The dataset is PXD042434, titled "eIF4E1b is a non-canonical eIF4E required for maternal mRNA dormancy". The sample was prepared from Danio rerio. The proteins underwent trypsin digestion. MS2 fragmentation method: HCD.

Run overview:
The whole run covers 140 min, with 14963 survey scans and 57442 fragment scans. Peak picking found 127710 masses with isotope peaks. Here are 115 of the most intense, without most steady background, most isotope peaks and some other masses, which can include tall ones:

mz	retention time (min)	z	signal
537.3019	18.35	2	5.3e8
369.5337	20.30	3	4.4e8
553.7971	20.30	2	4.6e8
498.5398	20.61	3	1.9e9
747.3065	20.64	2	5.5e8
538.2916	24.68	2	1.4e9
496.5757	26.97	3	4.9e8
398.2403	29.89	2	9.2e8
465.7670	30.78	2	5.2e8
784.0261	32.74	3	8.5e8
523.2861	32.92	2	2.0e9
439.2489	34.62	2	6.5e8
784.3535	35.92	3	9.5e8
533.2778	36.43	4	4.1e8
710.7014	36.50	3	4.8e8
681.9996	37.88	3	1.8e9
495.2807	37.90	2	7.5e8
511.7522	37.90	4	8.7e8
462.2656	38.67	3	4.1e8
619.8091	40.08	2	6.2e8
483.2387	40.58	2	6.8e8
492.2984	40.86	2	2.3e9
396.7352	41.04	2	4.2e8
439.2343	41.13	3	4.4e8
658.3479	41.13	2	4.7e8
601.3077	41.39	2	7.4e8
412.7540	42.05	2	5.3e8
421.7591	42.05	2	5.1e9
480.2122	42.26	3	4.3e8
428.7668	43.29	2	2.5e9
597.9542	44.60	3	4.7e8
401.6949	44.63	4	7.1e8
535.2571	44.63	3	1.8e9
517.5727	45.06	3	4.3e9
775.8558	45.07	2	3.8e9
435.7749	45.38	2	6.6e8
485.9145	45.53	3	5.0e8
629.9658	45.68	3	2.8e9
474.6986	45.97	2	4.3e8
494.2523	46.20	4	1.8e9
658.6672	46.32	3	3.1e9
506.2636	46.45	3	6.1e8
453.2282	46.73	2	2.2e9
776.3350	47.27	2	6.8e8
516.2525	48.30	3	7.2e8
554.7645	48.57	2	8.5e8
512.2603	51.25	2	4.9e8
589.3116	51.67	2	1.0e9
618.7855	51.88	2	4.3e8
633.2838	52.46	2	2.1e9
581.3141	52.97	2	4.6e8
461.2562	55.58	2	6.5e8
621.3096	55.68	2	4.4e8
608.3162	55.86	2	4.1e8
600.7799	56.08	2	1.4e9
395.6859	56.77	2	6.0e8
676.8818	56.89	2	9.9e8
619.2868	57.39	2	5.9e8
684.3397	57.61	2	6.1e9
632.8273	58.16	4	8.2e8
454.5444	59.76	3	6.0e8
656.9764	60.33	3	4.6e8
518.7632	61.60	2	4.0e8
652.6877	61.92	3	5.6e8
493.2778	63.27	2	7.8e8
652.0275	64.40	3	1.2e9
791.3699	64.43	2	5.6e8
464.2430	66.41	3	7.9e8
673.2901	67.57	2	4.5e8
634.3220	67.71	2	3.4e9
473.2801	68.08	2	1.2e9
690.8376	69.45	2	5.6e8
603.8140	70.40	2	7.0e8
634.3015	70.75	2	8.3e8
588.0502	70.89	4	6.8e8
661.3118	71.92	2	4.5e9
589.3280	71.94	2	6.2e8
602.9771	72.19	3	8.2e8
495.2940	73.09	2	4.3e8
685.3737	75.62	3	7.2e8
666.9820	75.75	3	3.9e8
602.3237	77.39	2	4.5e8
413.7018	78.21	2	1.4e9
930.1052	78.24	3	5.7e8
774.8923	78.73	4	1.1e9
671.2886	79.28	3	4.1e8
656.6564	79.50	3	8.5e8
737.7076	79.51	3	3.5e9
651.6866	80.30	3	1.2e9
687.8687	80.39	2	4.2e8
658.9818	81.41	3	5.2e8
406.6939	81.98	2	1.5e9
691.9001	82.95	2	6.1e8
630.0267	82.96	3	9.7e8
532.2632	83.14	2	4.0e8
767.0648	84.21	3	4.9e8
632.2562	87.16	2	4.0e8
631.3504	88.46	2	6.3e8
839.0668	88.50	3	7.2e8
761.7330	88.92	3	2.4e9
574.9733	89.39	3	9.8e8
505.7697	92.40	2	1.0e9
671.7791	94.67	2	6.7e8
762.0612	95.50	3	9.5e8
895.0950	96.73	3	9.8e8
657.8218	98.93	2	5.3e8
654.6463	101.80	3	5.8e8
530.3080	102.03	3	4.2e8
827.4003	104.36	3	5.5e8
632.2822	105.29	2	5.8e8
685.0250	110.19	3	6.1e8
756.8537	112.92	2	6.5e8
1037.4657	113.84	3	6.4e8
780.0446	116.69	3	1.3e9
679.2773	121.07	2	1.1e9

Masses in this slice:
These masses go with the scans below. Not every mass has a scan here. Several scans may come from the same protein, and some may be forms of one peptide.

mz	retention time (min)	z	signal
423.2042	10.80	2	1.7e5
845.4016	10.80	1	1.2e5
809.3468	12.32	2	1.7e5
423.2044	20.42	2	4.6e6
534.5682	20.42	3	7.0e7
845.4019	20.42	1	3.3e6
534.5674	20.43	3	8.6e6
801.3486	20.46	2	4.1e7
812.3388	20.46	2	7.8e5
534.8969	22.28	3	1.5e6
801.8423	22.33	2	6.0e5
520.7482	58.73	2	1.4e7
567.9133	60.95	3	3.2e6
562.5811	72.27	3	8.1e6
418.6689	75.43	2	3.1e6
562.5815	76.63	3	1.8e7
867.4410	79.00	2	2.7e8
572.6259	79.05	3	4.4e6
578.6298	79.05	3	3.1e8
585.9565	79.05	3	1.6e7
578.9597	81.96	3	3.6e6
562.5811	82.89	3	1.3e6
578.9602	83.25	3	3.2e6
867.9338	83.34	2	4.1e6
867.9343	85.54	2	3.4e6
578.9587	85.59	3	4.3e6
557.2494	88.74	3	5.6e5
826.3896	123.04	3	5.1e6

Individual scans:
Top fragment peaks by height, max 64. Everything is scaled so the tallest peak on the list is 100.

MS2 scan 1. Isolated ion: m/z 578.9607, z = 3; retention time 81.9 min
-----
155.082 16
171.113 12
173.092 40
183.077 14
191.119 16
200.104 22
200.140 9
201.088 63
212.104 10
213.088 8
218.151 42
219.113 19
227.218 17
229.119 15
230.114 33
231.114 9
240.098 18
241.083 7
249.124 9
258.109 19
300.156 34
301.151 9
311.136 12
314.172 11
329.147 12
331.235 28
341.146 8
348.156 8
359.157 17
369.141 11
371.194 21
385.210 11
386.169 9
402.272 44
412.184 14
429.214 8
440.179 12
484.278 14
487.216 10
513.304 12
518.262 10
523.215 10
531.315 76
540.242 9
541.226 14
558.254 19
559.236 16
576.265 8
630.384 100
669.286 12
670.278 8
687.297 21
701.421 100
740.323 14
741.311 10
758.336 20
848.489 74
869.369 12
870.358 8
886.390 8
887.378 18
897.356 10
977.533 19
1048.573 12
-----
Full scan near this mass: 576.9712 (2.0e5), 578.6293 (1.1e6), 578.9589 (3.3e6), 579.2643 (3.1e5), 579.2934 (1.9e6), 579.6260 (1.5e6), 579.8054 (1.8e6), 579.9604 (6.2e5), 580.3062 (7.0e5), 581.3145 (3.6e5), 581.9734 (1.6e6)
Peak annotations:
218.151: y2 +AK
331.235: y3 +L
402.272: y4 +A
531.315: y5 +E
630.384: y6 +V
701.421: y7 +A
848.489: y8 +F
977.533: y9 +E
1048.573: y10 +A
200.104: b2 +AQ
301.151: b3 +T
429.214: b4 +Q
558.254: b5 +E
687.297: b6 +Q[Deamidated]
758.336: b7 +A
887.378: b8 +E
200.140: y2-H2O
513.304: y5-H2O
183.077: b2-NH3
412.184: b4-NH3
540.242: b5-H2O
541.226: b5-NH3
669.286: b6-H2O
740.323: b7-H2O
741.311: b7-NH3
869.369: b8-H2O
870.358: b8-NH3
171.113: int. AV
173.092: int. Q[Deamidated]A-CO
191.119: int. FA-CO
201.088: int. Q[Deamidated]A
212.104: int. QT-H2O
219.113: int. FA
229.119: int. VE
230.114: int. QT
240.098: int. QE-H2O
258.109: int. QE
300.156: int. AVE
314.172: int. EAL
341.146: int. TQE-H2O
348.156: int. AEF
359.157: int. TQE
371.194: int. AVEA
385.210: int. EALA
487.216: int. QTQE
Best candidate: AQTQEQ[Deamidated]AEFAVEALAK (toss-up) / AQTQ[Deamidated]EQAEFAVEALAK (long shot)

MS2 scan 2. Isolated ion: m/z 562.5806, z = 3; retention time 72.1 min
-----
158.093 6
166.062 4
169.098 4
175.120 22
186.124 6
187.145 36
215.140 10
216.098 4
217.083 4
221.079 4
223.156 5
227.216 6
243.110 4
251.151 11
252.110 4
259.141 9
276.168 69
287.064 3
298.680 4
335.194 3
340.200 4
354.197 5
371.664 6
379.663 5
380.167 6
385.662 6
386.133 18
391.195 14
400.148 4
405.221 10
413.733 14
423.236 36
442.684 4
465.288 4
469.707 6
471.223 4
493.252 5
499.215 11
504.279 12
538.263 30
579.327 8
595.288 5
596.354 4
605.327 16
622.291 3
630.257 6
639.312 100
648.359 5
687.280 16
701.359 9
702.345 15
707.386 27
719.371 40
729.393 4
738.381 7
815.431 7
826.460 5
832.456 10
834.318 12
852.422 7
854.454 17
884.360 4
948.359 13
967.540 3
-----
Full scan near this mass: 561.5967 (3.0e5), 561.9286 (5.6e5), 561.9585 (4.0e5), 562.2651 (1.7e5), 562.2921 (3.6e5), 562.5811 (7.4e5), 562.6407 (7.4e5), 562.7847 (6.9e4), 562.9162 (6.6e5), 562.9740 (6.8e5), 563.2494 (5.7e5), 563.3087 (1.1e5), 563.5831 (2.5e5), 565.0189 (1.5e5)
Peak annotations:
175.120: y1 +R
276.168: y2 +T
423.236: y3 +F
538.263: y4 +D
639.312: y5 +T
738.381: y6 +V
852.422: y7 +N
386.133: b3 +VC[+45.9877]H
499.215: b4 +L
630.257: b5 +M
687.280: b6 +G
834.318: b7 +M[+15.9949]
948.359: b8 +N
158.093: y1-NH3
259.141: y2-NH3
405.221: y3-H2O
622.291: y5-NH3
884.360: b8-CH4SO
221.079: a2
471.223: a4
217.083: int. TD
223.156: int. HL-CO
251.151: int. HL
287.064: int. C[+45.9877]H
400.148: int. C[+45.9877]HL
Best candidate: VC[+45.9877]HLMGM[+15.9949]NVTDFTR (very likely)
Looks chimeric with: TLIHNQFLNTLDTR/3 at m/z 562.64, with b2 215.140, y3 391.195, y4 504.279, b5 579.327, y5 605.327, b6 707.386, y6 719.371, y7 832.456, b7 854.454, b8 967.540

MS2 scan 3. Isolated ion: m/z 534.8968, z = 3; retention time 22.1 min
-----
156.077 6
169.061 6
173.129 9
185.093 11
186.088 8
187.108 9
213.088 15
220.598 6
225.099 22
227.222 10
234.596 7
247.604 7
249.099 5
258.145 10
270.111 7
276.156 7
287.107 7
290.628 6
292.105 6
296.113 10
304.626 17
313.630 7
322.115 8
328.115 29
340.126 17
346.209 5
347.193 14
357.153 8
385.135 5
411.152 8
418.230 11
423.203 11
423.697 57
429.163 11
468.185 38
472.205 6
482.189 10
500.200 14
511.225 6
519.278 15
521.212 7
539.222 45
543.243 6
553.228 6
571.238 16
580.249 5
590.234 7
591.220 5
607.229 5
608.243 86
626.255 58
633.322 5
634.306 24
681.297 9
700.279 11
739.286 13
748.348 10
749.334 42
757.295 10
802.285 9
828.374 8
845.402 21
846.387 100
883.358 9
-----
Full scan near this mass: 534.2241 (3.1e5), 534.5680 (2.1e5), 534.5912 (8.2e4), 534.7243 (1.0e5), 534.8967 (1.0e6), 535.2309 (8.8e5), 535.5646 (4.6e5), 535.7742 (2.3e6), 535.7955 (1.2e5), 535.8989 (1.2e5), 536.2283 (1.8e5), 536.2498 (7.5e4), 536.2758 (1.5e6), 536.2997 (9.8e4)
Peak annotations:
276.156: y2 +Q[Deamidated]K
347.193: y3 +A
418.230: y4 +A
519.278: y5 +T
634.306: y6 +D
749.334: y7 +D
846.387: y8 +P
423.697: y8^2+
225.099: b2 +HS
340.126: b3 +D
468.185: b4 +Q
234.596: b4^2+
539.222: b5 +A
626.255: b6 +S
313.630: b6^2+
757.295: b7 +M
258.145: y2-H2O
828.374: y8-H2O
322.115: b3-H2O
521.212: b5-H2O
608.243: b6-H2O
304.626: b6-H2O^2+
739.286: b7-H2O
511.225: a5
185.093: int. PD-CO
213.088: int. PD
328.115: int. PDD
429.163: int. PDDT
500.200: int. PDDTA
571.238: int. PDDTAA
Best candidate: HSDQASMPDDTAAQ[Deamidated]K (near certain)

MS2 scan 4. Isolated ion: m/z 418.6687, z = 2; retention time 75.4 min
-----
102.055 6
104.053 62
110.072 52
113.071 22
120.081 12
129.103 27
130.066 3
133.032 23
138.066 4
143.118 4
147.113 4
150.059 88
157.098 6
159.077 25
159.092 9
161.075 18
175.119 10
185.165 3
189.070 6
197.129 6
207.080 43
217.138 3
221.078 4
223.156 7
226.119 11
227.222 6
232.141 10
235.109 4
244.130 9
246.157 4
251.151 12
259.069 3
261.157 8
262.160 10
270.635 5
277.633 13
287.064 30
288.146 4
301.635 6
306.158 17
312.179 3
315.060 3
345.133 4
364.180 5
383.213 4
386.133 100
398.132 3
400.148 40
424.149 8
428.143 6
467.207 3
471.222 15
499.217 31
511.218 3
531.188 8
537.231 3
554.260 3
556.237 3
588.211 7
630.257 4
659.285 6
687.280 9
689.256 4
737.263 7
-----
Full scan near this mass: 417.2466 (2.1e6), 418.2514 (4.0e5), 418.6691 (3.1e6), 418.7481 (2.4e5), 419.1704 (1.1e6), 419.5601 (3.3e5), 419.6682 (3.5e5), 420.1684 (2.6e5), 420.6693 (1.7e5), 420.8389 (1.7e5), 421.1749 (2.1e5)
Against scan 2, the neutral mass is about 849.40 Da lighter. The peaks in common include that scan's b3, b4, b5 and b6.
Peak annotations:
150.059: y1 +M
207.080: y2 +G
737.263: y6
386.133: b3 +VC[+45.9877]H
499.217: b4 +L
630.257: b5 +M
687.280: b6 +G
189.070: y2-H2O
221.078: a2
471.222: a4
659.285: a6
223.156: int. HL-CO
251.151: int. HL
259.069: int. C[+45.9877]H-CO
287.064: int. C[+45.9877]H
400.148: int. C[+45.9877]HL
531.188: int. C[+45.9877]HLM
104.053: Imm-M
110.072: Imm-H
Best candidate: VC[+45.9877]HLMGM (likely)

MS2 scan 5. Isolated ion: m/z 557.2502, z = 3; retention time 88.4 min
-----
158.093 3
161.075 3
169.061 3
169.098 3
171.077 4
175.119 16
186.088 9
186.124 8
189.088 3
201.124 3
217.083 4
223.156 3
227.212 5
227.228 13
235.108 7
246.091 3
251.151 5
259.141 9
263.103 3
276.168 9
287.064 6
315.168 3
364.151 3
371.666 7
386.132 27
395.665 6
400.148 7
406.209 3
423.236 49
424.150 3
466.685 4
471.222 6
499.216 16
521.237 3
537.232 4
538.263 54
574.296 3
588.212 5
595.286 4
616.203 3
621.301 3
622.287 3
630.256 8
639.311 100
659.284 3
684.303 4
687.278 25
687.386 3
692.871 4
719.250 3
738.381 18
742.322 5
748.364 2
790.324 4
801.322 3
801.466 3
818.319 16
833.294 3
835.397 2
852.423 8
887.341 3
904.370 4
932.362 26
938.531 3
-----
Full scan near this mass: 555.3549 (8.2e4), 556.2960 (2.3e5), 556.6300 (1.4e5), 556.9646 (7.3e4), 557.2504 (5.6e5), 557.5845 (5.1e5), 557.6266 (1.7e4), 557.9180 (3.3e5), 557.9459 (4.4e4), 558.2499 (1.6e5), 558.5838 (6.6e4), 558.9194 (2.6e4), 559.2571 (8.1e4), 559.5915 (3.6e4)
Compared with scan 2, the neutral mass is about 15.99 Da lighter. Recurring here: that scan's b6, y1, y2, y3, y4, y5, y6 and y7. Shifted by that mass: that scan's b7 to 818.319, b8 to 932.362.
Peak annotations:
175.119: y1 +R
276.168: y2 +T
423.236: y3 +F
538.263: y4 +D
639.311: y5 +T
738.381: y6 +V
852.423: y7 +N
386.132: b3 +VC[+45.9877]H
499.216: b4 +L
630.256: b5 +M
687.278: b6 +G
818.319: b7 +M
932.362: b8 +N
466.685: b8^2+
158.093: y1-NH3
259.141: y2-NH3
406.209: y3-NH3
521.237: y4-NH3
621.301: y5-H2O
622.287: y5-NH3
835.397: y7-NH3
471.222: a4
659.284: a6
790.324: a7
904.370: a8
189.088: int. TD-CO
201.124: int. VT
217.083: int. TD
223.156: int. HL-CO
235.108: int. DF-CO
246.091: int. MN
251.151: int. HL
263.103: int. DF
287.064: int. C[+45.9877]H
315.168: int. NVT
364.151: int. TDF
400.148: int. C[+45.9877]HL
Best candidate: VC[+45.9877]HLMGMNVTDFTR (very likely)

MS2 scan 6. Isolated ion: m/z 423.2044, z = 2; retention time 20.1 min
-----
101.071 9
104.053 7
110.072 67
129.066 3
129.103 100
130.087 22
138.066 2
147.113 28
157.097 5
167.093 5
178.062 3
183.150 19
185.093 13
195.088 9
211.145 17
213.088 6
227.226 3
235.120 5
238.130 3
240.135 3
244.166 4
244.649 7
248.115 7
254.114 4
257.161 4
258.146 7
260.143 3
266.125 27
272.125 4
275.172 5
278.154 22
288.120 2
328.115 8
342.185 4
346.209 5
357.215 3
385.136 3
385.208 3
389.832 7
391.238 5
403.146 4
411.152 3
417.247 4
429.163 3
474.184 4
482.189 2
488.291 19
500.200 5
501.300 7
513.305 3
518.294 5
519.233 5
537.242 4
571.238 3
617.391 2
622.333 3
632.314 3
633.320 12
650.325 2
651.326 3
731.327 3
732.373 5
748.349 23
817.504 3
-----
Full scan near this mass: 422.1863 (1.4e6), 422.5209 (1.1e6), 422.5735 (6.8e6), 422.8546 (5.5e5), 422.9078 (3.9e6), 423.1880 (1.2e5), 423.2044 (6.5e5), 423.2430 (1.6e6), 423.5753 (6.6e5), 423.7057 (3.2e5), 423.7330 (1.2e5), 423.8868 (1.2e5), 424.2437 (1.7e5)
Peak annotations:
147.113: y1 +K
275.172: y2 +Q
346.209: y3 +A
417.247: y4 +A
518.294: y5 +T
633.320: y6 +D
748.349: y7 +D
213.088: b2 +PD
328.115: b3 +D
429.163: b4 +T
500.200: b5 +A
571.238: b6 +A
129.103: y1-H2O
130.087: y1-NH3
257.161: y2-H2O
258.146: y2-NH3
731.327: y7-NH3
411.152: b4-H2O
482.189: b5-H2O
185.093: a2
288.120: int. DTA
403.146: int. DDTA
101.071: Imm-Q
Best candidate: PDDTAAQK (near certain)

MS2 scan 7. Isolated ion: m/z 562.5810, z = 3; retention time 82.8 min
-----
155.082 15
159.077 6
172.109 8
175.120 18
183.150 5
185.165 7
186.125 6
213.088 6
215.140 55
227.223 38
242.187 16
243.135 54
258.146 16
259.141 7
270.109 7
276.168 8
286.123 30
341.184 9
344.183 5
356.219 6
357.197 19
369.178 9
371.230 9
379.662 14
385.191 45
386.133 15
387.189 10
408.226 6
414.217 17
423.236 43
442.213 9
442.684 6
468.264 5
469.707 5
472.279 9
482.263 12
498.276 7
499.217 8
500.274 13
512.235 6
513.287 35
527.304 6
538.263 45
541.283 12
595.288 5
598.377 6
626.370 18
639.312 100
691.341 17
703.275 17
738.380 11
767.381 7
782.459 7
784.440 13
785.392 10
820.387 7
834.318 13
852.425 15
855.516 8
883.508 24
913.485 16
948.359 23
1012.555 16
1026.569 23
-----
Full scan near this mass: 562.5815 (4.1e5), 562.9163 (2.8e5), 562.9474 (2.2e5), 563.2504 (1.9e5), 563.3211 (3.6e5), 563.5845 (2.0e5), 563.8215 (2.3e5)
Same precursor as scan 2, but 11 min later. A modification may sit on another residue here, which would move the fragments between the two sites. The peaks in common include scan 2's b8, y1, y2, y3, y4, y5, y6 and y7.
Peak annotations:
175.120: y1 +R
276.168: y2 +T
423.236: y3 +F
538.263: y4 +D
639.312: y5 +T
738.380: y6 +V
852.425: y7 +N
386.133: b3 +VC[+45.9877]H
499.217: b4 +L
703.275: b6 +M[+15.9949]G
834.318: b7 +M
948.359: b8 +N
259.141: y2-NH3
512.235: y9-NH3^2+
Best candidate: VC[+45.9877]HLM[+15.9949]GMNVTDFTR (very likely)

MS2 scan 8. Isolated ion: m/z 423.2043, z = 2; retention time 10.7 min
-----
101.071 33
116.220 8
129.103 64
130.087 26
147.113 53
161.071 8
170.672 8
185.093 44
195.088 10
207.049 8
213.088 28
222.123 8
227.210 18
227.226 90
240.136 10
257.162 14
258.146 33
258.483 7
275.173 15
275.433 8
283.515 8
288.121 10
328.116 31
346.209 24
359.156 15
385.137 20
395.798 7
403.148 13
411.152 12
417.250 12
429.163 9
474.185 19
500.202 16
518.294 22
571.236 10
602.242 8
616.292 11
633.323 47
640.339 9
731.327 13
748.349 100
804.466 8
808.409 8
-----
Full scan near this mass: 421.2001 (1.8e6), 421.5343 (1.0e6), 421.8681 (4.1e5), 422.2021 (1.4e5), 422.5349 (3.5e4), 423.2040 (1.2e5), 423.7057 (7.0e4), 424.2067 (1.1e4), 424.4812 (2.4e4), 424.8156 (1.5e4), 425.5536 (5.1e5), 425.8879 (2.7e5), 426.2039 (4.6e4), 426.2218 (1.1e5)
The same precursor as scan 6, but 9 min earlier. Recurring here: that scan's b6, y1, y2, y3, y4, y5, y6 and y7.
Peak annotations:
147.113: y1 +K
275.173: y2 +Q
346.209: y3 +A
417.250: y4 +A
518.294: y5 +T
633.323: y6 +D
748.349: y7 +D
213.088: b2 +PD
328.116: b3 +D
429.163: b4 +T
500.202: b5 +A
571.236: b6 +A
129.103: y1-H2O
130.087: y1-NH3
257.162: y2-H2O
258.146: y2-NH3
616.292: y6-NH3
731.327: y7-NH3
411.152: b4-H2O
185.093: a2
288.121: int. DTA
359.156: int. DTAA
403.148: int. DDTA
101.071: Imm-Q
Best candidate: PDDTAAQK (near certain)

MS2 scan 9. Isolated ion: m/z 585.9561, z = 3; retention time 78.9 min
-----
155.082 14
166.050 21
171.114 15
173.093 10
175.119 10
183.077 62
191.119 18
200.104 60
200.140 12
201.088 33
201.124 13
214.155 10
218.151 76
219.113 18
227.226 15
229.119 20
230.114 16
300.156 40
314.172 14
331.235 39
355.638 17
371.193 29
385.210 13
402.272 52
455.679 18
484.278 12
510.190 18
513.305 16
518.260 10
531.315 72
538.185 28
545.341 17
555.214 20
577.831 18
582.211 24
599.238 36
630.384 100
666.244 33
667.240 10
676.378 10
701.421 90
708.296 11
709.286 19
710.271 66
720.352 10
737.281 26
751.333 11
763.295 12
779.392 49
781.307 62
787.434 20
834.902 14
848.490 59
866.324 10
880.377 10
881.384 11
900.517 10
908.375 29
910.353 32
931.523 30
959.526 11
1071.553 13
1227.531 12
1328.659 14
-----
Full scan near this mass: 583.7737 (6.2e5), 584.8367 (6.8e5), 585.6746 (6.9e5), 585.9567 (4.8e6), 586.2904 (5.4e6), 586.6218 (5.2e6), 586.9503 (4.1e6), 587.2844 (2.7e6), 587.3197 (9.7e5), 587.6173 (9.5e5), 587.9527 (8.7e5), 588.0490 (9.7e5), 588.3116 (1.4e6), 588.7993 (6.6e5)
Peak annotations:
218.151: y2 +AK
331.235: y3 +L
402.272: y4 +A
531.315: y5 +E
630.384: y6 +V
701.421: y7 +A
848.490: y8 +F
200.104: b2 +AQ
708.296: b6
908.375: b8 +AE
200.140: y2-H2O
201.124: y2-NH3
513.305: y5-H2O
959.526: y9-H2O
183.077: b2-NH3
880.377: a8
171.114: int. AV
173.093: int. AE-CO
191.119: int. FA-CO
201.088: int. AE
219.113: int. FA
229.119: int. VE
230.114: int. QT
300.156: int. AVE
314.172: int. EAL
371.193: int. AVEA
385.210: int. EALA
881.384: a8 iso1
Best candidate: AQTQEQAEFAVEALAK with a sodium ion in place of a proton (+21.982 Da); the site is not settled (very likely)

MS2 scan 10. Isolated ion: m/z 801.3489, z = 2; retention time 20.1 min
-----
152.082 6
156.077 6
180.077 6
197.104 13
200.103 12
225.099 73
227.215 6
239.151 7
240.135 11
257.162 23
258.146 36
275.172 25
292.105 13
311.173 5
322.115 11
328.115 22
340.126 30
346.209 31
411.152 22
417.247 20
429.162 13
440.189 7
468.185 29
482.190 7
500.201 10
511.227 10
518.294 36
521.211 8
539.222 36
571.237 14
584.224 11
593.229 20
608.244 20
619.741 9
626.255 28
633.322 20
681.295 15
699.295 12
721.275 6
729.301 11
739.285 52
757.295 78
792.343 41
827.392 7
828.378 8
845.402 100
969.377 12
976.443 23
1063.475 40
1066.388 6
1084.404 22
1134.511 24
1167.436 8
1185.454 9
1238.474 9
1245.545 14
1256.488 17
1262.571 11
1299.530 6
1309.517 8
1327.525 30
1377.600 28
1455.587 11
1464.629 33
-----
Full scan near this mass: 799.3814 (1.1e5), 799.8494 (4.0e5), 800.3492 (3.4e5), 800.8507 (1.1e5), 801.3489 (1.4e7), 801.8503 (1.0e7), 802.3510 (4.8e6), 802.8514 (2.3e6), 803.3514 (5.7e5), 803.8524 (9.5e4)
Relative to scan 3, this peptide measures about 0.99 Da lighter. Recurring here: scan 3's b2, b3, b4, b5, b6 and b7. Moved by the same mass: that scan's y2 to 275.172, y3 to 346.209, y4 to 417.247, y5 to 518.294, y6 to 633.322.
Peak annotations:
275.172: y2 +QK
346.209: y3 +A
417.247: y4 +A
518.294: y5 +T
633.322: y6 +D
845.402: y8 +PD
976.443: y9 +M
1063.475: y10 +S
1134.511: y11 +A
1262.571: y12 +Q
1377.600: y13 +D
1464.629: y14 +S
225.099: b2 +HS
340.126: b3 +D
468.185: b4 +Q
539.222: b5 +A
626.255: b6 +S
757.295: b7 +M
969.377: b9 +PD
1084.404: b10 +D
1185.454: b11 +T
593.229: b11^2+
1256.488: b12 +A
1327.525: b13 +A
1455.587: b14 +Q
257.162: y2-H2O
258.146: y2-NH3
827.392: y8-H2O
828.378: y8-NH3
1245.545: y12-NH3
322.115: b3-H2O
521.211: b5-H2O
608.244: b6-H2O
739.285: b7-H2O
1066.388: b10-H2O
1167.436: b11-H2O
584.224: b11-H2O^2+
1238.474: b12-H2O
619.741: b12-H2O^2+
1309.517: b13-H2O
197.104: a2
440.189: a4
511.227: a5
729.301: a7
1299.530: a13
792.343: precursor-H2O^2+
200.103: int. QA
328.115: int. PDD
429.162: int. PDDT
500.201: int. PDDTA
571.237: int. PDDTAA
Best candidate: HSDQASMPDDTAAQK (near certain)

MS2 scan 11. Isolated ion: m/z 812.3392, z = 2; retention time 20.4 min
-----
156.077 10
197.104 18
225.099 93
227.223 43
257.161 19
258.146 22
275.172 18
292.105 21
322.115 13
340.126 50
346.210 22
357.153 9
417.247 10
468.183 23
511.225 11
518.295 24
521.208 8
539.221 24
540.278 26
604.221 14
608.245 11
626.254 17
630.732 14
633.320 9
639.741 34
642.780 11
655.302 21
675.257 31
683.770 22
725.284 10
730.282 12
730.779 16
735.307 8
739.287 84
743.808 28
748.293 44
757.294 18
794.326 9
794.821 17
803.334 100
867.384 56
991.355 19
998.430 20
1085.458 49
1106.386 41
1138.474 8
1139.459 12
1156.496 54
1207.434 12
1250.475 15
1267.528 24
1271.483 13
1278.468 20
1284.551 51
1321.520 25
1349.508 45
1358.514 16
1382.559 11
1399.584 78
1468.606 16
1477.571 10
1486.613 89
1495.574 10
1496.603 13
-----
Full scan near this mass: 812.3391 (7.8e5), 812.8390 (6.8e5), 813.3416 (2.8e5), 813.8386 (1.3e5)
Relative to scan 10, the neutral mass is about 21.98 Da heavier. Recurring here: that scan's b5, b6, b7, y2, y3, y4, y5 and y6. Shifted by that mass, divided by the ion's charge: scan 10's b9 to 991.355, b10 to 1106.386, b11 to 1207.434, b11^2+ to 604.221, b12 to 1278.468.
Peak annotations:
275.172: y2 +QK
346.210: y3 +A
417.247: y4 +A
518.295: y5 +T
633.320: y6 +D
867.384: y8 +PD[Cation:Na]
998.430: y9 +M
1085.458: y10 +S
1156.496: y11 +A
1284.551: y12 +Q
642.780: y12^2+
1399.584: y13 +D
1486.613: y14 +S
743.808: y14^2+
225.099: b2 +HS
340.126: b3 +D
468.183: b4 +Q
539.221: b5 +A
626.254: b6 +S
757.294: b7 +M
991.355: b9 +PD[Cation:Na]
1106.386: b10 +D
1207.434: b11 +T
604.221: b11^2+
1278.468: b12 +A
639.741: b12^2+
1349.508: b13 +A
675.257: b13^2+
1477.571: b14 +Q
739.287: b14^2+
257.161: y2-H2O
258.146: y2-NH3
1138.474: y11-H2O
1139.459: y11-NH3
1267.528: y12-NH3
1382.559: y13-NH3
1468.606: y14-H2O
322.115: b3-H2O
521.208: b5-H2O
608.245: b6-H2O
630.732: b12-H2O^2+
730.282: b14-H2O^2+
730.779: b14-NH3^2+
197.104: a2
511.225: a5
1250.475: a12
1321.520: a13
803.334: precursor-H2O^2+
Best candidate: HSDQASMPDDTAAQK with a sodium ion in place of a proton (+21.982 Da); the site is not settled (very likely)

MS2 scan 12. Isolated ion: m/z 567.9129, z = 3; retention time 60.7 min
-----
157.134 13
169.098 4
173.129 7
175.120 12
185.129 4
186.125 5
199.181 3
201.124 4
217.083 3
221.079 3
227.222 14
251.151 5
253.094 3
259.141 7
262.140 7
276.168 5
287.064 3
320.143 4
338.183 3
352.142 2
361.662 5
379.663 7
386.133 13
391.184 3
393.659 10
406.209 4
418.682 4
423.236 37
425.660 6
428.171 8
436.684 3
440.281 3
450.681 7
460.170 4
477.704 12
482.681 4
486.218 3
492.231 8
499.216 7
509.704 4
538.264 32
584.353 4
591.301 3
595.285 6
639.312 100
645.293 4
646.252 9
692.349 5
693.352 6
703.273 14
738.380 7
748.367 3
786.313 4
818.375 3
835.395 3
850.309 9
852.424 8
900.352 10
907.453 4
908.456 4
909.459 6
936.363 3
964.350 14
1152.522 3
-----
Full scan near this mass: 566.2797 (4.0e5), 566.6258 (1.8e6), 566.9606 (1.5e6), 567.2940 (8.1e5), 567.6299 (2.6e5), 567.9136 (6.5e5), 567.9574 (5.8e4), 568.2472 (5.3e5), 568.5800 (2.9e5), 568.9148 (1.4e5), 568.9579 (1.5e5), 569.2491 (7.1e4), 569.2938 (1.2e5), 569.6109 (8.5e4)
Relative to scan 7, the neutral mass is about 16.00 Da heavier. The peaks in common include that scan's b6, y1, y2, y3, y4, y5, y6 and y7. Shifted by that mass: scan 7's b7 to 850.309, b8 to 964.350.
Peak annotations:
175.120: y1 +R
276.168: y2 +T
423.236: y3 +F
538.264: y4 +D
639.312: y5 +T
738.380: y6 +V
852.424: y7 +N
386.133: b3 +VC[+45.9877]H
499.216: b4 +L
646.252: b5 +M[+15.9949]
703.273: b6 +G
352.142: b6^2+
850.309: b7 +M[+15.9949]
425.660: b7^2+
964.350: b8 +N
482.681: b8^2+
259.141: y2-NH3
406.209: y3-NH3
835.395: y7-NH3
786.313: b7-CH4SO
900.352: b8-CH4SO
221.079: a2
936.363: a8
173.129: int. VT-CO
201.124: int. VT
217.083: int. TD
251.151: int. HL
287.064: int. C[+45.9877]H
Best candidate: VC[+45.9877]HLM[+15.9949]GM[+15.9949]NVTDFTR (very likely)

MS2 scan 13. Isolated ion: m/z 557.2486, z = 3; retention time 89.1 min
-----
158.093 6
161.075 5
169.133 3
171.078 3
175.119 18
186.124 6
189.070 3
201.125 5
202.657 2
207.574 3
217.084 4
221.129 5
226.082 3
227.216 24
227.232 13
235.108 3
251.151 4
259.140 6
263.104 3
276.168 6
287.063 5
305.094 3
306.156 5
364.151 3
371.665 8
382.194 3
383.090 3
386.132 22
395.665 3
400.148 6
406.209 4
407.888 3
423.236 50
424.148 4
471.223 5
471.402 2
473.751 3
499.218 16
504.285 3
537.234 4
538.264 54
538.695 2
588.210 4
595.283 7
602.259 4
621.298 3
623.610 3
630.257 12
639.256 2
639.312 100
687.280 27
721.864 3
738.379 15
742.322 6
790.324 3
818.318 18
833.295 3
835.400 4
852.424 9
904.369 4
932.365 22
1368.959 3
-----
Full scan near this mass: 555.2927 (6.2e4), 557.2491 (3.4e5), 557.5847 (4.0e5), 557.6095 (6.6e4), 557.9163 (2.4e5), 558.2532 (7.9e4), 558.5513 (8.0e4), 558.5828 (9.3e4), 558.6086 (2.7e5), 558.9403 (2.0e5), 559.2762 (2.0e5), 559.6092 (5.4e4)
The same precursor as scan 5. The peaks in common include that scan's b8, y1, y2, y3, y4, y5, y6 and y7.
Peak annotations:
175.119: y1 +R
276.168: y2 +T
423.236: y3 +F
538.264: y4 +D
639.312: y5 +T
738.379: y6 +V
852.424: y7 +N
386.132: b3 +VC[+45.9877]H
499.218: b4 +L
630.257: b5 +M
687.280: b6 +G
818.318: b7 +M
932.365: b8 +N
158.093: y1-NH3
259.140: y2-NH3
406.209: y3-NH3
621.298: y5-H2O
835.400: y7-NH3
471.223: a4
602.259: a5
790.324: a7
904.369: a8
161.075: int. MG-CO
189.070: int. MG
201.125: int. VT
217.084: int. TD
235.108: int. DF-CO
251.151: int. HL
263.104: int. DF
287.063: int. C[+45.9877]H
364.151: int. TDF
382.194: int. HLM
400.148: int. C[+45.9877]HL
Best candidate: VC[+45.9877]HLMGMNVTDFTR (very likely)

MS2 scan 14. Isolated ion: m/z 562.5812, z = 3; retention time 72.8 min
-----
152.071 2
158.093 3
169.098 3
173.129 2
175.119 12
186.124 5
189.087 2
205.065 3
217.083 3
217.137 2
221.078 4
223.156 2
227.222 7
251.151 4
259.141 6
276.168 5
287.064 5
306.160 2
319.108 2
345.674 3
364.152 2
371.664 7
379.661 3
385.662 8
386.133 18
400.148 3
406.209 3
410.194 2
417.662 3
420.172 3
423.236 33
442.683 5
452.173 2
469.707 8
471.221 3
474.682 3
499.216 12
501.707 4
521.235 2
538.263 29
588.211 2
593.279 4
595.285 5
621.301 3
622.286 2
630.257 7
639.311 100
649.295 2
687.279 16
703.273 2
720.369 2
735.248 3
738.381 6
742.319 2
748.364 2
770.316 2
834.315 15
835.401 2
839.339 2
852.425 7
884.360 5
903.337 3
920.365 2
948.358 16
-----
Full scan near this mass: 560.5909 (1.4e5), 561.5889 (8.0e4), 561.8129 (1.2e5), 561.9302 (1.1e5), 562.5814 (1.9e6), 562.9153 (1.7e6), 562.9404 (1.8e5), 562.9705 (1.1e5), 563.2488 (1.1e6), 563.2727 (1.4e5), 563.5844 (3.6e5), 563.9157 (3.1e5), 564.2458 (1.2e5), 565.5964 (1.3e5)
Same precursor as scan 7, but 10 min earlier. A modification may sit on another residue here, which would move the fragments between the two sites. Shared peaks include scan 7's b8, y1, y2, y3, y4, y5, y6 and y7.
Peak annotations:
175.119: y1 +R
276.168: y2 +T
423.236: y3 +F
538.263: y4 +D
639.311: y5 +T
738.381: y6 +V
852.425: y7 +N
386.133: b3 +VC[+45.9877]H
499.216: b4 +L
630.257: b5 +M
687.279: b6 +G
834.315: b7 +M[+15.9949]
417.662: b7^2+
948.358: b8 +N
474.682: b8^2+
158.093: y1-NH3
259.141: y2-NH3
406.209: y3-NH3
521.235: y4-NH3
621.301: y5-H2O
622.286: y5-NH3
720.369: y6-H2O
835.401: y7-NH3
770.316: b7-CH4SO
884.360: b8-CH4SO
221.078: a2
471.221: a4
920.365: a8
189.087: int. TD-CO
205.065: int. GM[+15.9949]
217.083: int. TD
223.156: int. HL-CO
251.151: int. HL
287.064: int. C[+45.9877]H
319.108: int. GM[+15.9949]N
364.152: int. TDF
400.148: int. C[+45.9877]HL
Best candidate: VC[+45.9877]HLMGM[+15.9949]NVTDFTR (likely) / VC[+45.9877]HLM[+15.9949]GMNVTDFTR (long shot)

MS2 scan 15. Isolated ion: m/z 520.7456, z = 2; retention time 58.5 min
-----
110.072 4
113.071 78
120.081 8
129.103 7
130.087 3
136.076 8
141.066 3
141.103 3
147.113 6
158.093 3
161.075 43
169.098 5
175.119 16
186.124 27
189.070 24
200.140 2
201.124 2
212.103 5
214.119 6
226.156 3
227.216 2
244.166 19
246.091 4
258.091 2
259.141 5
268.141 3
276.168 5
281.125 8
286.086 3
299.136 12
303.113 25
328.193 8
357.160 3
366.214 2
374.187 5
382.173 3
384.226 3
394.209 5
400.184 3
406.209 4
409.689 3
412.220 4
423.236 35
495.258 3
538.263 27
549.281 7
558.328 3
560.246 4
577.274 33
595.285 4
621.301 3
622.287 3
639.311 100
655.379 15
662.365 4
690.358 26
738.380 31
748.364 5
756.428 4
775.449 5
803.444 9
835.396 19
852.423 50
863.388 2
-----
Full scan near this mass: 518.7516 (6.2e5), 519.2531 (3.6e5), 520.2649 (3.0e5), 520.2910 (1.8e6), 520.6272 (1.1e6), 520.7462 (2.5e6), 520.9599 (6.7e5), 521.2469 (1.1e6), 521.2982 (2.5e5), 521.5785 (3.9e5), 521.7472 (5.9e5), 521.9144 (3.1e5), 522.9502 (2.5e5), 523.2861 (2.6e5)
Compared with scan 13, the neutral mass is about 629.25 Da lighter. Shared peaks include that scan's y1, y2, y3, y4, y5, y6 and y7. Shifted by that mass: scan 13's b7 to 189.070 (b2 here), b8 to 303.113 (b3 here).
Peak annotations:
175.119: y1 +R
276.168: y2 +T
423.236: y3 +F
538.263: y4 +D
639.311: y5 +T
738.380: y6 +V
852.423: y7 +N
189.070: b2 +GM
303.113: b3 +N
158.093: y1-NH3
259.141: y2-NH3
406.209: y3-NH3
621.301: y5-H2O
622.287: y5-NH3
835.396: y7-NH3
286.086: b3-NH3
161.075: a2
186.124: int. NV-CO
201.124: int. VT
214.119: int. NV
246.091: int. MN
120.081: Imm-F
Best candidate: GMNVTDFTR (near certain)

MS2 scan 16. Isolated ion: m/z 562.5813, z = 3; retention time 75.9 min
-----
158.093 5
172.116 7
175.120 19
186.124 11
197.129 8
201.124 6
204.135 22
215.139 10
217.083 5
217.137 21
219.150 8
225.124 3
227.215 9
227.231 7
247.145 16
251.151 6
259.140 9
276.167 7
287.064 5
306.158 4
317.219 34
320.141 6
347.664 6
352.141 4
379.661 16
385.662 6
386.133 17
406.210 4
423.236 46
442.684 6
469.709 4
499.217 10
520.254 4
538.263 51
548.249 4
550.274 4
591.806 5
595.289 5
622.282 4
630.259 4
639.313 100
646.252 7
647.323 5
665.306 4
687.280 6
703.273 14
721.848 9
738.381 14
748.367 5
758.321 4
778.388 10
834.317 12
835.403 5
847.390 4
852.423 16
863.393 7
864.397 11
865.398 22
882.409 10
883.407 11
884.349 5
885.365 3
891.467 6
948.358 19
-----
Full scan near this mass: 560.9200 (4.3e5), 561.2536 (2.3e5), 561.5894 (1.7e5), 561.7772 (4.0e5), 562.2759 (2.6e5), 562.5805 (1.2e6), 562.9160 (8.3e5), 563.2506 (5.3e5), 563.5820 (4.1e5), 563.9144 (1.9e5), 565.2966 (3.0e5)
Same precursor as scan 7, but 7 min earlier. Recurring here: that scan's b8, y1, y2, y3, y4, y5, y6 and y7.
Peak annotations:
175.120: y1 +R
276.167: y2 +T
423.236: y3 +F
538.263: y4 +D
639.313: y5 +T
738.381: y6 +V
852.423: y7 +N
386.133: b3 +VC[+45.9877]H
499.217: b4 +L
646.252: b5 +M[+15.9949]
703.273: b6 +G
352.141: b6^2+
834.317: b7 +M
948.358: b8 +N
158.093: y1-NH3
259.140: y2-NH3
406.210: y3-NH3
520.254: y4-H2O
622.282: y5-NH3
835.403: y7-NH3
201.124: int. VT
217.083: int. TD
251.151: int. HL
287.064: int. C[+45.9877]H
Best candidate: VC[+45.9877]HLM[+15.9949]GMNVTDFTR (likely) / VC[+45.9877]HLMGM[+15.9949]NVTDFTR (long shot)
Looks chimeric with: MIMEGPHLLDNNFR/3 at m/z 562.94, with y4 550.274, y5 665.306, y6 778.388, y7 891.467

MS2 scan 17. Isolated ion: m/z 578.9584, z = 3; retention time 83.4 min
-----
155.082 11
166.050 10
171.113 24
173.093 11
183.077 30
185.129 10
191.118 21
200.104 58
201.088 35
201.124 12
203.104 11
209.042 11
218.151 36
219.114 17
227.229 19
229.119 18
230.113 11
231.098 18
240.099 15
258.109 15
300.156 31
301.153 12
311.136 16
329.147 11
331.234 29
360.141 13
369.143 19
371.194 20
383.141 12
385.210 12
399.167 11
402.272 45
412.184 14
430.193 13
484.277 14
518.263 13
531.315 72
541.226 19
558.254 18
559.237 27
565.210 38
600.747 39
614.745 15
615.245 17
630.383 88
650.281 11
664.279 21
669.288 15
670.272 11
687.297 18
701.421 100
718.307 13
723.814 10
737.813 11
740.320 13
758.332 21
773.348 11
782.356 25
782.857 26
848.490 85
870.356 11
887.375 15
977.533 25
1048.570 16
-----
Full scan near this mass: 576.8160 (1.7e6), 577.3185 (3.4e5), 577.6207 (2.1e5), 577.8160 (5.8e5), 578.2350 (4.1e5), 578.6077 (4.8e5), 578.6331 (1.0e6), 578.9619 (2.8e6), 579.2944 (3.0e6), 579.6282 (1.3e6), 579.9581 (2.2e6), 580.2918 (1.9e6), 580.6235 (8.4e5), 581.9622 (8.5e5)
Relative to scan 9, the neutral mass is about 20.99 Da lighter. Recurring here: that scan's b2, y2, y3, y4, y5, y6, y7 and y8. Moved by the same mass: that scan's b6 to 687.297, b8 to 887.375.
Peak annotations:
218.151: y2 +AK
331.234: y3 +L
402.272: y4 +A
531.315: y5 +E
630.383: y6 +V
701.421: y7 +A
848.490: y8 +F
977.533: y9 +E
1048.570: y10 +A
200.104: b2 +AQ
301.153: b3 +T
430.193: b4 +Q[Deamidated]
559.237: b5 +E
687.297: b6 +Q
758.332: b7 +A
887.375: b8 +E
201.124: y2-NH3
183.077: b2-NH3
412.184: b4-H2O
541.226: b5-H2O
669.288: b6-H2O
670.272: b6-NH3
740.320: b7-H2O
870.356: b8-NH3
171.113: int. AV
173.093: int. AE-CO
185.129: int. AL
191.118: int. FA-CO
201.088: int. AE
203.104: int. TQ[Deamidated]-CO
219.114: int. FA
229.119: int. VE
230.113: int. QT
231.098: int. TQ[Deamidated]
240.099: int. EQ-H2O
258.109: int. EQ
300.156: int. AVE
311.136: int. EQA-H2O
329.147: int. EQA
360.141: int. TQ[Deamidated]E
371.194: int. AVEA
385.210: int. EALA
Best candidate: AQTQ[Deamidated]EQAEFAVEALAK (very likely)

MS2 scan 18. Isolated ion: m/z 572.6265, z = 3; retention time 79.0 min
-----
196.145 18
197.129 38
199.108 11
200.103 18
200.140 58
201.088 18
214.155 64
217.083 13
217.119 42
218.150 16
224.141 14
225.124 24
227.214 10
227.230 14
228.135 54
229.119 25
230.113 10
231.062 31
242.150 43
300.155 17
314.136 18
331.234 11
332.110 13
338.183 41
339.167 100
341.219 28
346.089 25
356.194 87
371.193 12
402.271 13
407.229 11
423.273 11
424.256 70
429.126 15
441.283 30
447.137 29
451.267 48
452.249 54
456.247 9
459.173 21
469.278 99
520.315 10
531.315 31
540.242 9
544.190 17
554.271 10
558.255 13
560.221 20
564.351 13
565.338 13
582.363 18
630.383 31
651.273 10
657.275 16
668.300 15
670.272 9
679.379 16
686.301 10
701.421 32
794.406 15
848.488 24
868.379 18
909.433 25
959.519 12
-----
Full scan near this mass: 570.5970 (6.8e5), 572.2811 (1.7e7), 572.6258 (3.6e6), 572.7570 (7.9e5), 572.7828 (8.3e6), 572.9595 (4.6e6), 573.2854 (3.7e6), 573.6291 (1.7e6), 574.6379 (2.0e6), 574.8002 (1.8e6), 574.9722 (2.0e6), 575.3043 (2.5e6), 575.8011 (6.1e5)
Peak annotations: no ion series assigned
Best candidate: unassigned

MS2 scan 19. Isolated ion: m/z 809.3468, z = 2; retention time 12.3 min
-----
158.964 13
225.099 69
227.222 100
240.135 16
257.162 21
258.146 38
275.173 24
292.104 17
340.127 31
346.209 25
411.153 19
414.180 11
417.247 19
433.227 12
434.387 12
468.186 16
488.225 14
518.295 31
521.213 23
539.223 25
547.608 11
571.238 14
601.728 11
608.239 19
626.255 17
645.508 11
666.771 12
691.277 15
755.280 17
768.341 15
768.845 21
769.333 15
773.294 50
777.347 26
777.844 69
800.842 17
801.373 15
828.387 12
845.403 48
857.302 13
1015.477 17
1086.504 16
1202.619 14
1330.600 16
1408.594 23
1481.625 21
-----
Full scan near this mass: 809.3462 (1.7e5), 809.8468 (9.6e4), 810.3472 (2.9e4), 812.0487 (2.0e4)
Relative to scan 10, this peptide measures about 16.00 Da heavier. Shared peaks include scan 10's b4, b5, b6, y2, y3, y4, y5 and y8. Shifted by that mass: scan 10's b7 to 773.294.
Peak annotations:
275.173: y2 +QK
346.209: y3 +A
417.247: y4 +A
518.295: y5 +T
845.403: y8 +PDD
225.099: b2 +HS
340.127: b3 +D
468.186: b4 +Q
539.223: b5 +A
626.255: b6 +S
773.294: b7 +M[Oxidation]
257.162: y2-H2O
258.146: y2-NH3
1015.477: y10-CH4SO
1086.504: y11-CH4SO
521.213: b5-H2O
608.239: b6-H2O
755.280: b7-H2O
777.347: precursor-CH4SO^2+
800.842: precursor-NH3^2+
571.238: int. PDDTAA
Best candidate: HSDQASM[Oxidation]PDDTAAQK (near certain)

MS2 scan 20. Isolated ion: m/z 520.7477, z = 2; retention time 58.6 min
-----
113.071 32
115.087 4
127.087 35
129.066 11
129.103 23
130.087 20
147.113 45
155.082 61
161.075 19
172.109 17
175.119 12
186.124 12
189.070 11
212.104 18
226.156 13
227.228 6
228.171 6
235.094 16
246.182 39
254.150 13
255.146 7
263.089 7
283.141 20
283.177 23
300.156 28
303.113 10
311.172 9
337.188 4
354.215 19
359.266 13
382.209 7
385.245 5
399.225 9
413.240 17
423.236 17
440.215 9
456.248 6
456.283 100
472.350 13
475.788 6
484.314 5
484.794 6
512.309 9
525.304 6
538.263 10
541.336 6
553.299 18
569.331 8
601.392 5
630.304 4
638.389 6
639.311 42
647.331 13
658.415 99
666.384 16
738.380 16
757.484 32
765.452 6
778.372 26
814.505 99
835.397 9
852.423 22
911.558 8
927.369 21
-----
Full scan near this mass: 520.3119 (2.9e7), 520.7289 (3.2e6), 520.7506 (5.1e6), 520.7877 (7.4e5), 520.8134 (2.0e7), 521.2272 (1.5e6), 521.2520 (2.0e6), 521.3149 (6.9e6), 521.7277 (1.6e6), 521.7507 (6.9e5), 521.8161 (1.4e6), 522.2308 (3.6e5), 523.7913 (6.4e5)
Same precursor as scan 15 and at about the same time. The peaks in common include scan 15's b2, b3, y1, y3, y4, y5, y6 and y7.
Peak annotations:
175.119: y1 +R
423.236: y3 +FT
538.263: y4 +D
639.311: y5 +T
738.380: y6 +V
852.423: y7 +N
189.070: b2 +GM
303.113: b3 +N
835.397: y7-NH3
161.075: a2
Best candidate: GMNVTDFTR (very likely)

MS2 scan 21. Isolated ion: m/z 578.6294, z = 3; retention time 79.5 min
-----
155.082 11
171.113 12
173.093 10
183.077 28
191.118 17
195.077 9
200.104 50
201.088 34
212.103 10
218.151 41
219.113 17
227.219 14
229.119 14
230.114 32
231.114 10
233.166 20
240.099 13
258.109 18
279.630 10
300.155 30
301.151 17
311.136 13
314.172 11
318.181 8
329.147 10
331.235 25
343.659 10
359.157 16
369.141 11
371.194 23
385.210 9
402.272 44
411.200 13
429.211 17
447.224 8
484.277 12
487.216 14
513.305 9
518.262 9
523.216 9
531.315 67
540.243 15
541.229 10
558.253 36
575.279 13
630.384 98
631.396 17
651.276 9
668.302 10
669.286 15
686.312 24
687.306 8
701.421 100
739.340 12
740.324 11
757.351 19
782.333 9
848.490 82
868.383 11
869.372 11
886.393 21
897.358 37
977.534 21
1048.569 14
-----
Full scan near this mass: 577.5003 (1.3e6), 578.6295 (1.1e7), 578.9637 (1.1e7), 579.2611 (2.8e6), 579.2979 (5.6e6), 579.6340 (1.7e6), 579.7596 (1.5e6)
Relative to scan 17, the neutral mass is about 0.99 Da lighter. The peaks in common include scan 17's y3, y4, y5, y6, y7, y8, y9 and y10. Moved by the same mass: that scan's b4 to 429.211, b5 to 558.253, b6 to 686.312, b7 to 757.351, b8 to 886.393.
Peak annotations:
218.151: y2 +AK
331.235: y3 +L
402.272: y4 +A
531.315: y5 +E
630.384: y6 +V
701.421: y7 +A
848.490: y8 +F
977.534: y9 +E
1048.569: y10 +A
200.104: b2 +AQ
301.151: b3 +T
429.211: b4 +Q
558.253: b5 +E
686.312: b6 +Q
757.351: b7 +A
886.393: b8 +E
513.305: y5-H2O
183.077: b2-NH3
411.200: b4-H2O
540.243: b5-H2O
541.229: b5-NH3
668.302: b6-H2O
669.286: b6-NH3
739.340: b7-H2O
740.324: b7-NH3
868.383: b8-H2O
869.372: b8-NH3
171.113: int. AV
173.093: int. AE-CO
191.118: int. FA-CO
201.088: int. AE
212.103: int. QT-H2O
219.113: int. FA
229.119: int. VE
230.114: int. QT
240.099: int. QE-H2O
258.109: int. QE
300.155: int. AVE
311.136: int. EQA-H2O
314.172: int. EAL
318.181: int. FAV
329.147: int. EQA
359.157: int. TQE
371.194: int. AVEA
385.210: int. EALA
447.224: int. EFAV
487.216: int. QTQE
Best candidate: AQTQEQAEFAVEALAK (near certain)

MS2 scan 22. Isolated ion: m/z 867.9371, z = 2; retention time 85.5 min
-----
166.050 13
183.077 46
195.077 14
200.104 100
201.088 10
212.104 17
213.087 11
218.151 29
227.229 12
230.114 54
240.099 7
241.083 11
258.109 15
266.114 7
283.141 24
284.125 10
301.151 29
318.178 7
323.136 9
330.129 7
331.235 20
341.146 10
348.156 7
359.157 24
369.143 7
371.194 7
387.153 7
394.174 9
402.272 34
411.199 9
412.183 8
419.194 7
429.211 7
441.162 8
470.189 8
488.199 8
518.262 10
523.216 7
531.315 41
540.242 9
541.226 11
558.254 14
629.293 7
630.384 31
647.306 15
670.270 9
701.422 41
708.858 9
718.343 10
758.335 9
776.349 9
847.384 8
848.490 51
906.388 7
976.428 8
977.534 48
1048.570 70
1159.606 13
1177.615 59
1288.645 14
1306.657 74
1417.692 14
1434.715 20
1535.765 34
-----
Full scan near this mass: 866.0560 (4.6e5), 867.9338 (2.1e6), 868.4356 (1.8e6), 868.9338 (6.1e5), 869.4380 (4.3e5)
The same neutral mass as scan 17, in a different charge state, but 2 min later. A modification may sit on another residue here, which would move the fragments between the two sites. Shared peaks include that scan's y3, y4, y5, y6, y7, y8, y9 and y10.
Peak annotations:
218.151: y2 +AK
331.235: y3 +L
402.272: y4 +A
531.315: y5 +E
630.384: y6 +V
701.422: y7 +A
848.490: y8 +F
977.534: y9 +E
1048.570: y10 +A
1177.615: y11 +Q[Deamidated]
1306.657: y12 +E
1434.715: y13 +Q
1535.765: y14 +T
200.104: b2 +AQ
301.151: b3 +T
429.211: b4 +Q
558.254: b5 +E
758.335: b7 +Q[Deamidated]A
1159.606: y11-H2O
1288.645: y12-H2O
1417.692: y13-NH3
708.858: y13-H2O^2+
183.077: b2-NH3
283.141: b3-H2O
284.125: b3-NH3
411.199: b4-H2O
412.183: b4-NH3
540.242: b5-H2O
541.226: b5-NH3
670.270: b6-NH3
201.088: int. Q[Deamidated]A
212.104: int. QT-H2O
230.114: int. QT
240.099: int. QE-H2O
258.109: int. QE
330.129: int. EQ[Deamidated]A
341.146: int. TQE-H2O
348.156: int. AEF
359.157: int. TQE
369.143: int. QEQ[Deamidated]-H2O
371.194: int. AVEA
387.153: int. QEQ[Deamidated]
419.194: int. AEFA
488.199: int. TQEQ[Deamidated]
Best candidate: AQTQEQ[Deamidated]AEFAVEALAK (near certain)

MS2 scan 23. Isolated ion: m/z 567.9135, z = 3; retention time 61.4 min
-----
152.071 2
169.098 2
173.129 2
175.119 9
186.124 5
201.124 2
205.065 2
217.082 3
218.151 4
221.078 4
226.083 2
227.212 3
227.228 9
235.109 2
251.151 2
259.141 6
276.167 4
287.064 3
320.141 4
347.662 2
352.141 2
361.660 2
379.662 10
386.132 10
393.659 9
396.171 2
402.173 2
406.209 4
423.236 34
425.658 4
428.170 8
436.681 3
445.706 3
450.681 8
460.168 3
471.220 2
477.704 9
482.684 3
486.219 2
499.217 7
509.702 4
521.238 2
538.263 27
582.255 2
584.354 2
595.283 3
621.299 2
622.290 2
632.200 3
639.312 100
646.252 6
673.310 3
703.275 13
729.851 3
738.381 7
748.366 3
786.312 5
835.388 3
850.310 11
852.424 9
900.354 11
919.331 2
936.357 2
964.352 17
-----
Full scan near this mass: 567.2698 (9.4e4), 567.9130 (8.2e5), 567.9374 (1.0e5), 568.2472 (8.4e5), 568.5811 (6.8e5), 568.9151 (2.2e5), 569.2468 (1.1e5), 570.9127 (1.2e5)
Same precursor as scan 12. Shared peaks include that scan's b8^2+, y1, y2, y3, y4, y5, y6 and y7.
Peak annotations:
175.119: y1 +R
276.167: y2 +T
423.236: y3 +F
538.263: y4 +D
639.312: y5 +T
738.381: y6 +V
852.424: y7 +N
386.132: b3 +VC[+45.9877]H
499.217: b4 +L
646.252: b5 +M[+15.9949]
703.275: b6 +G
352.141: b6^2+
850.310: b7 +M[+15.9949]
425.658: b7^2+
964.352: b8 +N
482.684: b8^2+
259.141: y2-NH3
406.209: y3-NH3
521.238: y4-NH3
621.299: y5-H2O
622.290: y5-NH3
582.255: b5-CH4SO
786.312: b7-CH4SO
900.354: b8-CH4SO
221.078: a2
471.220: a4
936.357: a8
173.129: int. VT-CO
201.124: int. VT
205.065: int. M[+15.9949]G
217.082: int. TD
251.151: int. HL
287.064: int. C[+45.9877]H
Best candidate: VC[+45.9877]HLM[+15.9949]GM[+15.9949]NVTDFTR (very likely)

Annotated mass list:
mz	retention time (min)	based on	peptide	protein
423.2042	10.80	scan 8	PDDTAAQK	myh9b
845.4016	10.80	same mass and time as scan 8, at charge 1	PDDTAAQK	myh9b
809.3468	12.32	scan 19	HSDQASM[Oxidation]PDDTAAQK	myh9b
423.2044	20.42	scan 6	PDDTAAQK	myh9b
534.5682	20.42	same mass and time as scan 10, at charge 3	HSDQASMPDDTAAQK	myh9b
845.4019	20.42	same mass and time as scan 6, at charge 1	PDDTAAQK	myh9b
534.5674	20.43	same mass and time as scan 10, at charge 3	HSDQASMPDDTAAQK	myh9b
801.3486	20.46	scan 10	HSDQASMPDDTAAQK	myh9b
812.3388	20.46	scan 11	HSDQASMPDDTAAQK and a sodium ion in place of a proton (+21.982 Da), position not fixed by the fragments	myh9b
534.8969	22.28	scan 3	HSDQASMPDDTAAQ[Deamidated]K	myh9b
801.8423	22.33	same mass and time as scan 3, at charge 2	HSDQASMPDDTAAQ[Deamidated]K	myh9b
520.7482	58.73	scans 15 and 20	GMNVTDFTR	myh9b
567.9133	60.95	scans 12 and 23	VC[+45.9877]HLM[+15.9949]GM[+15.9949]NVTDFTR	myh9b
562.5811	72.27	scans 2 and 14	VC[+45.9877]HLMGM[+15.9949]NVTDFTR	myh9b
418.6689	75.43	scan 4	VC[+45.9877]HLMGM (uncertain)	myh9b, if the peptide is right
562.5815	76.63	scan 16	VC[+45.9877]HLM[+15.9949]GMNVTDFTR (site uncertain)	myh9b
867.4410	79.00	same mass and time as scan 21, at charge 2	AQTQEQAEFAVEALAK	myh9b
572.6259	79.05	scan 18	unassigned	-
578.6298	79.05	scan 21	AQTQEQAEFAVEALAK	myh9b
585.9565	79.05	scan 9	AQTQEQAEFAVEALAK and a sodium ion in place of a proton (+21.982 Da), position not fixed by the fragments	myh9b
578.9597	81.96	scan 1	AQTQEQ[Deamidated]AEFAVEALAK (site uncertain)	myh9b
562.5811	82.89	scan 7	VC[+45.9877]HLM[+15.9949]GMNVTDFTR	myh9b
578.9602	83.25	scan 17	AQTQ[Deamidated]EQAEFAVEALAK	myh9b
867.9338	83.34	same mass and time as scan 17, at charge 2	AQTQ[Deamidated]EQAEFAVEALAK	myh9b
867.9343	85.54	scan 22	AQTQEQ[Deamidated]AEFAVEALAK	myh9b
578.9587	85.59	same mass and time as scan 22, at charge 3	AQTQEQ[Deamidated]AEFAVEALAK	myh9b
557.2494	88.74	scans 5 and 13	VC[+45.9877]HLMGMNVTDFTR	myh9b
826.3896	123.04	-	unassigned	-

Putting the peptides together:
- Scans 1, 2, 3, 5, 6, 7, 8, 9, 10, 11, 12, 13, 14, 15, 16, 17, 19, 20, 21, 22 and 23: 5 peptides of Myosin-9 isoform X1 (myh9b, A0AC58J082). These scans cover residues 364-392 and 409-424 of its 1960 residues. Scan 4 may belong here too.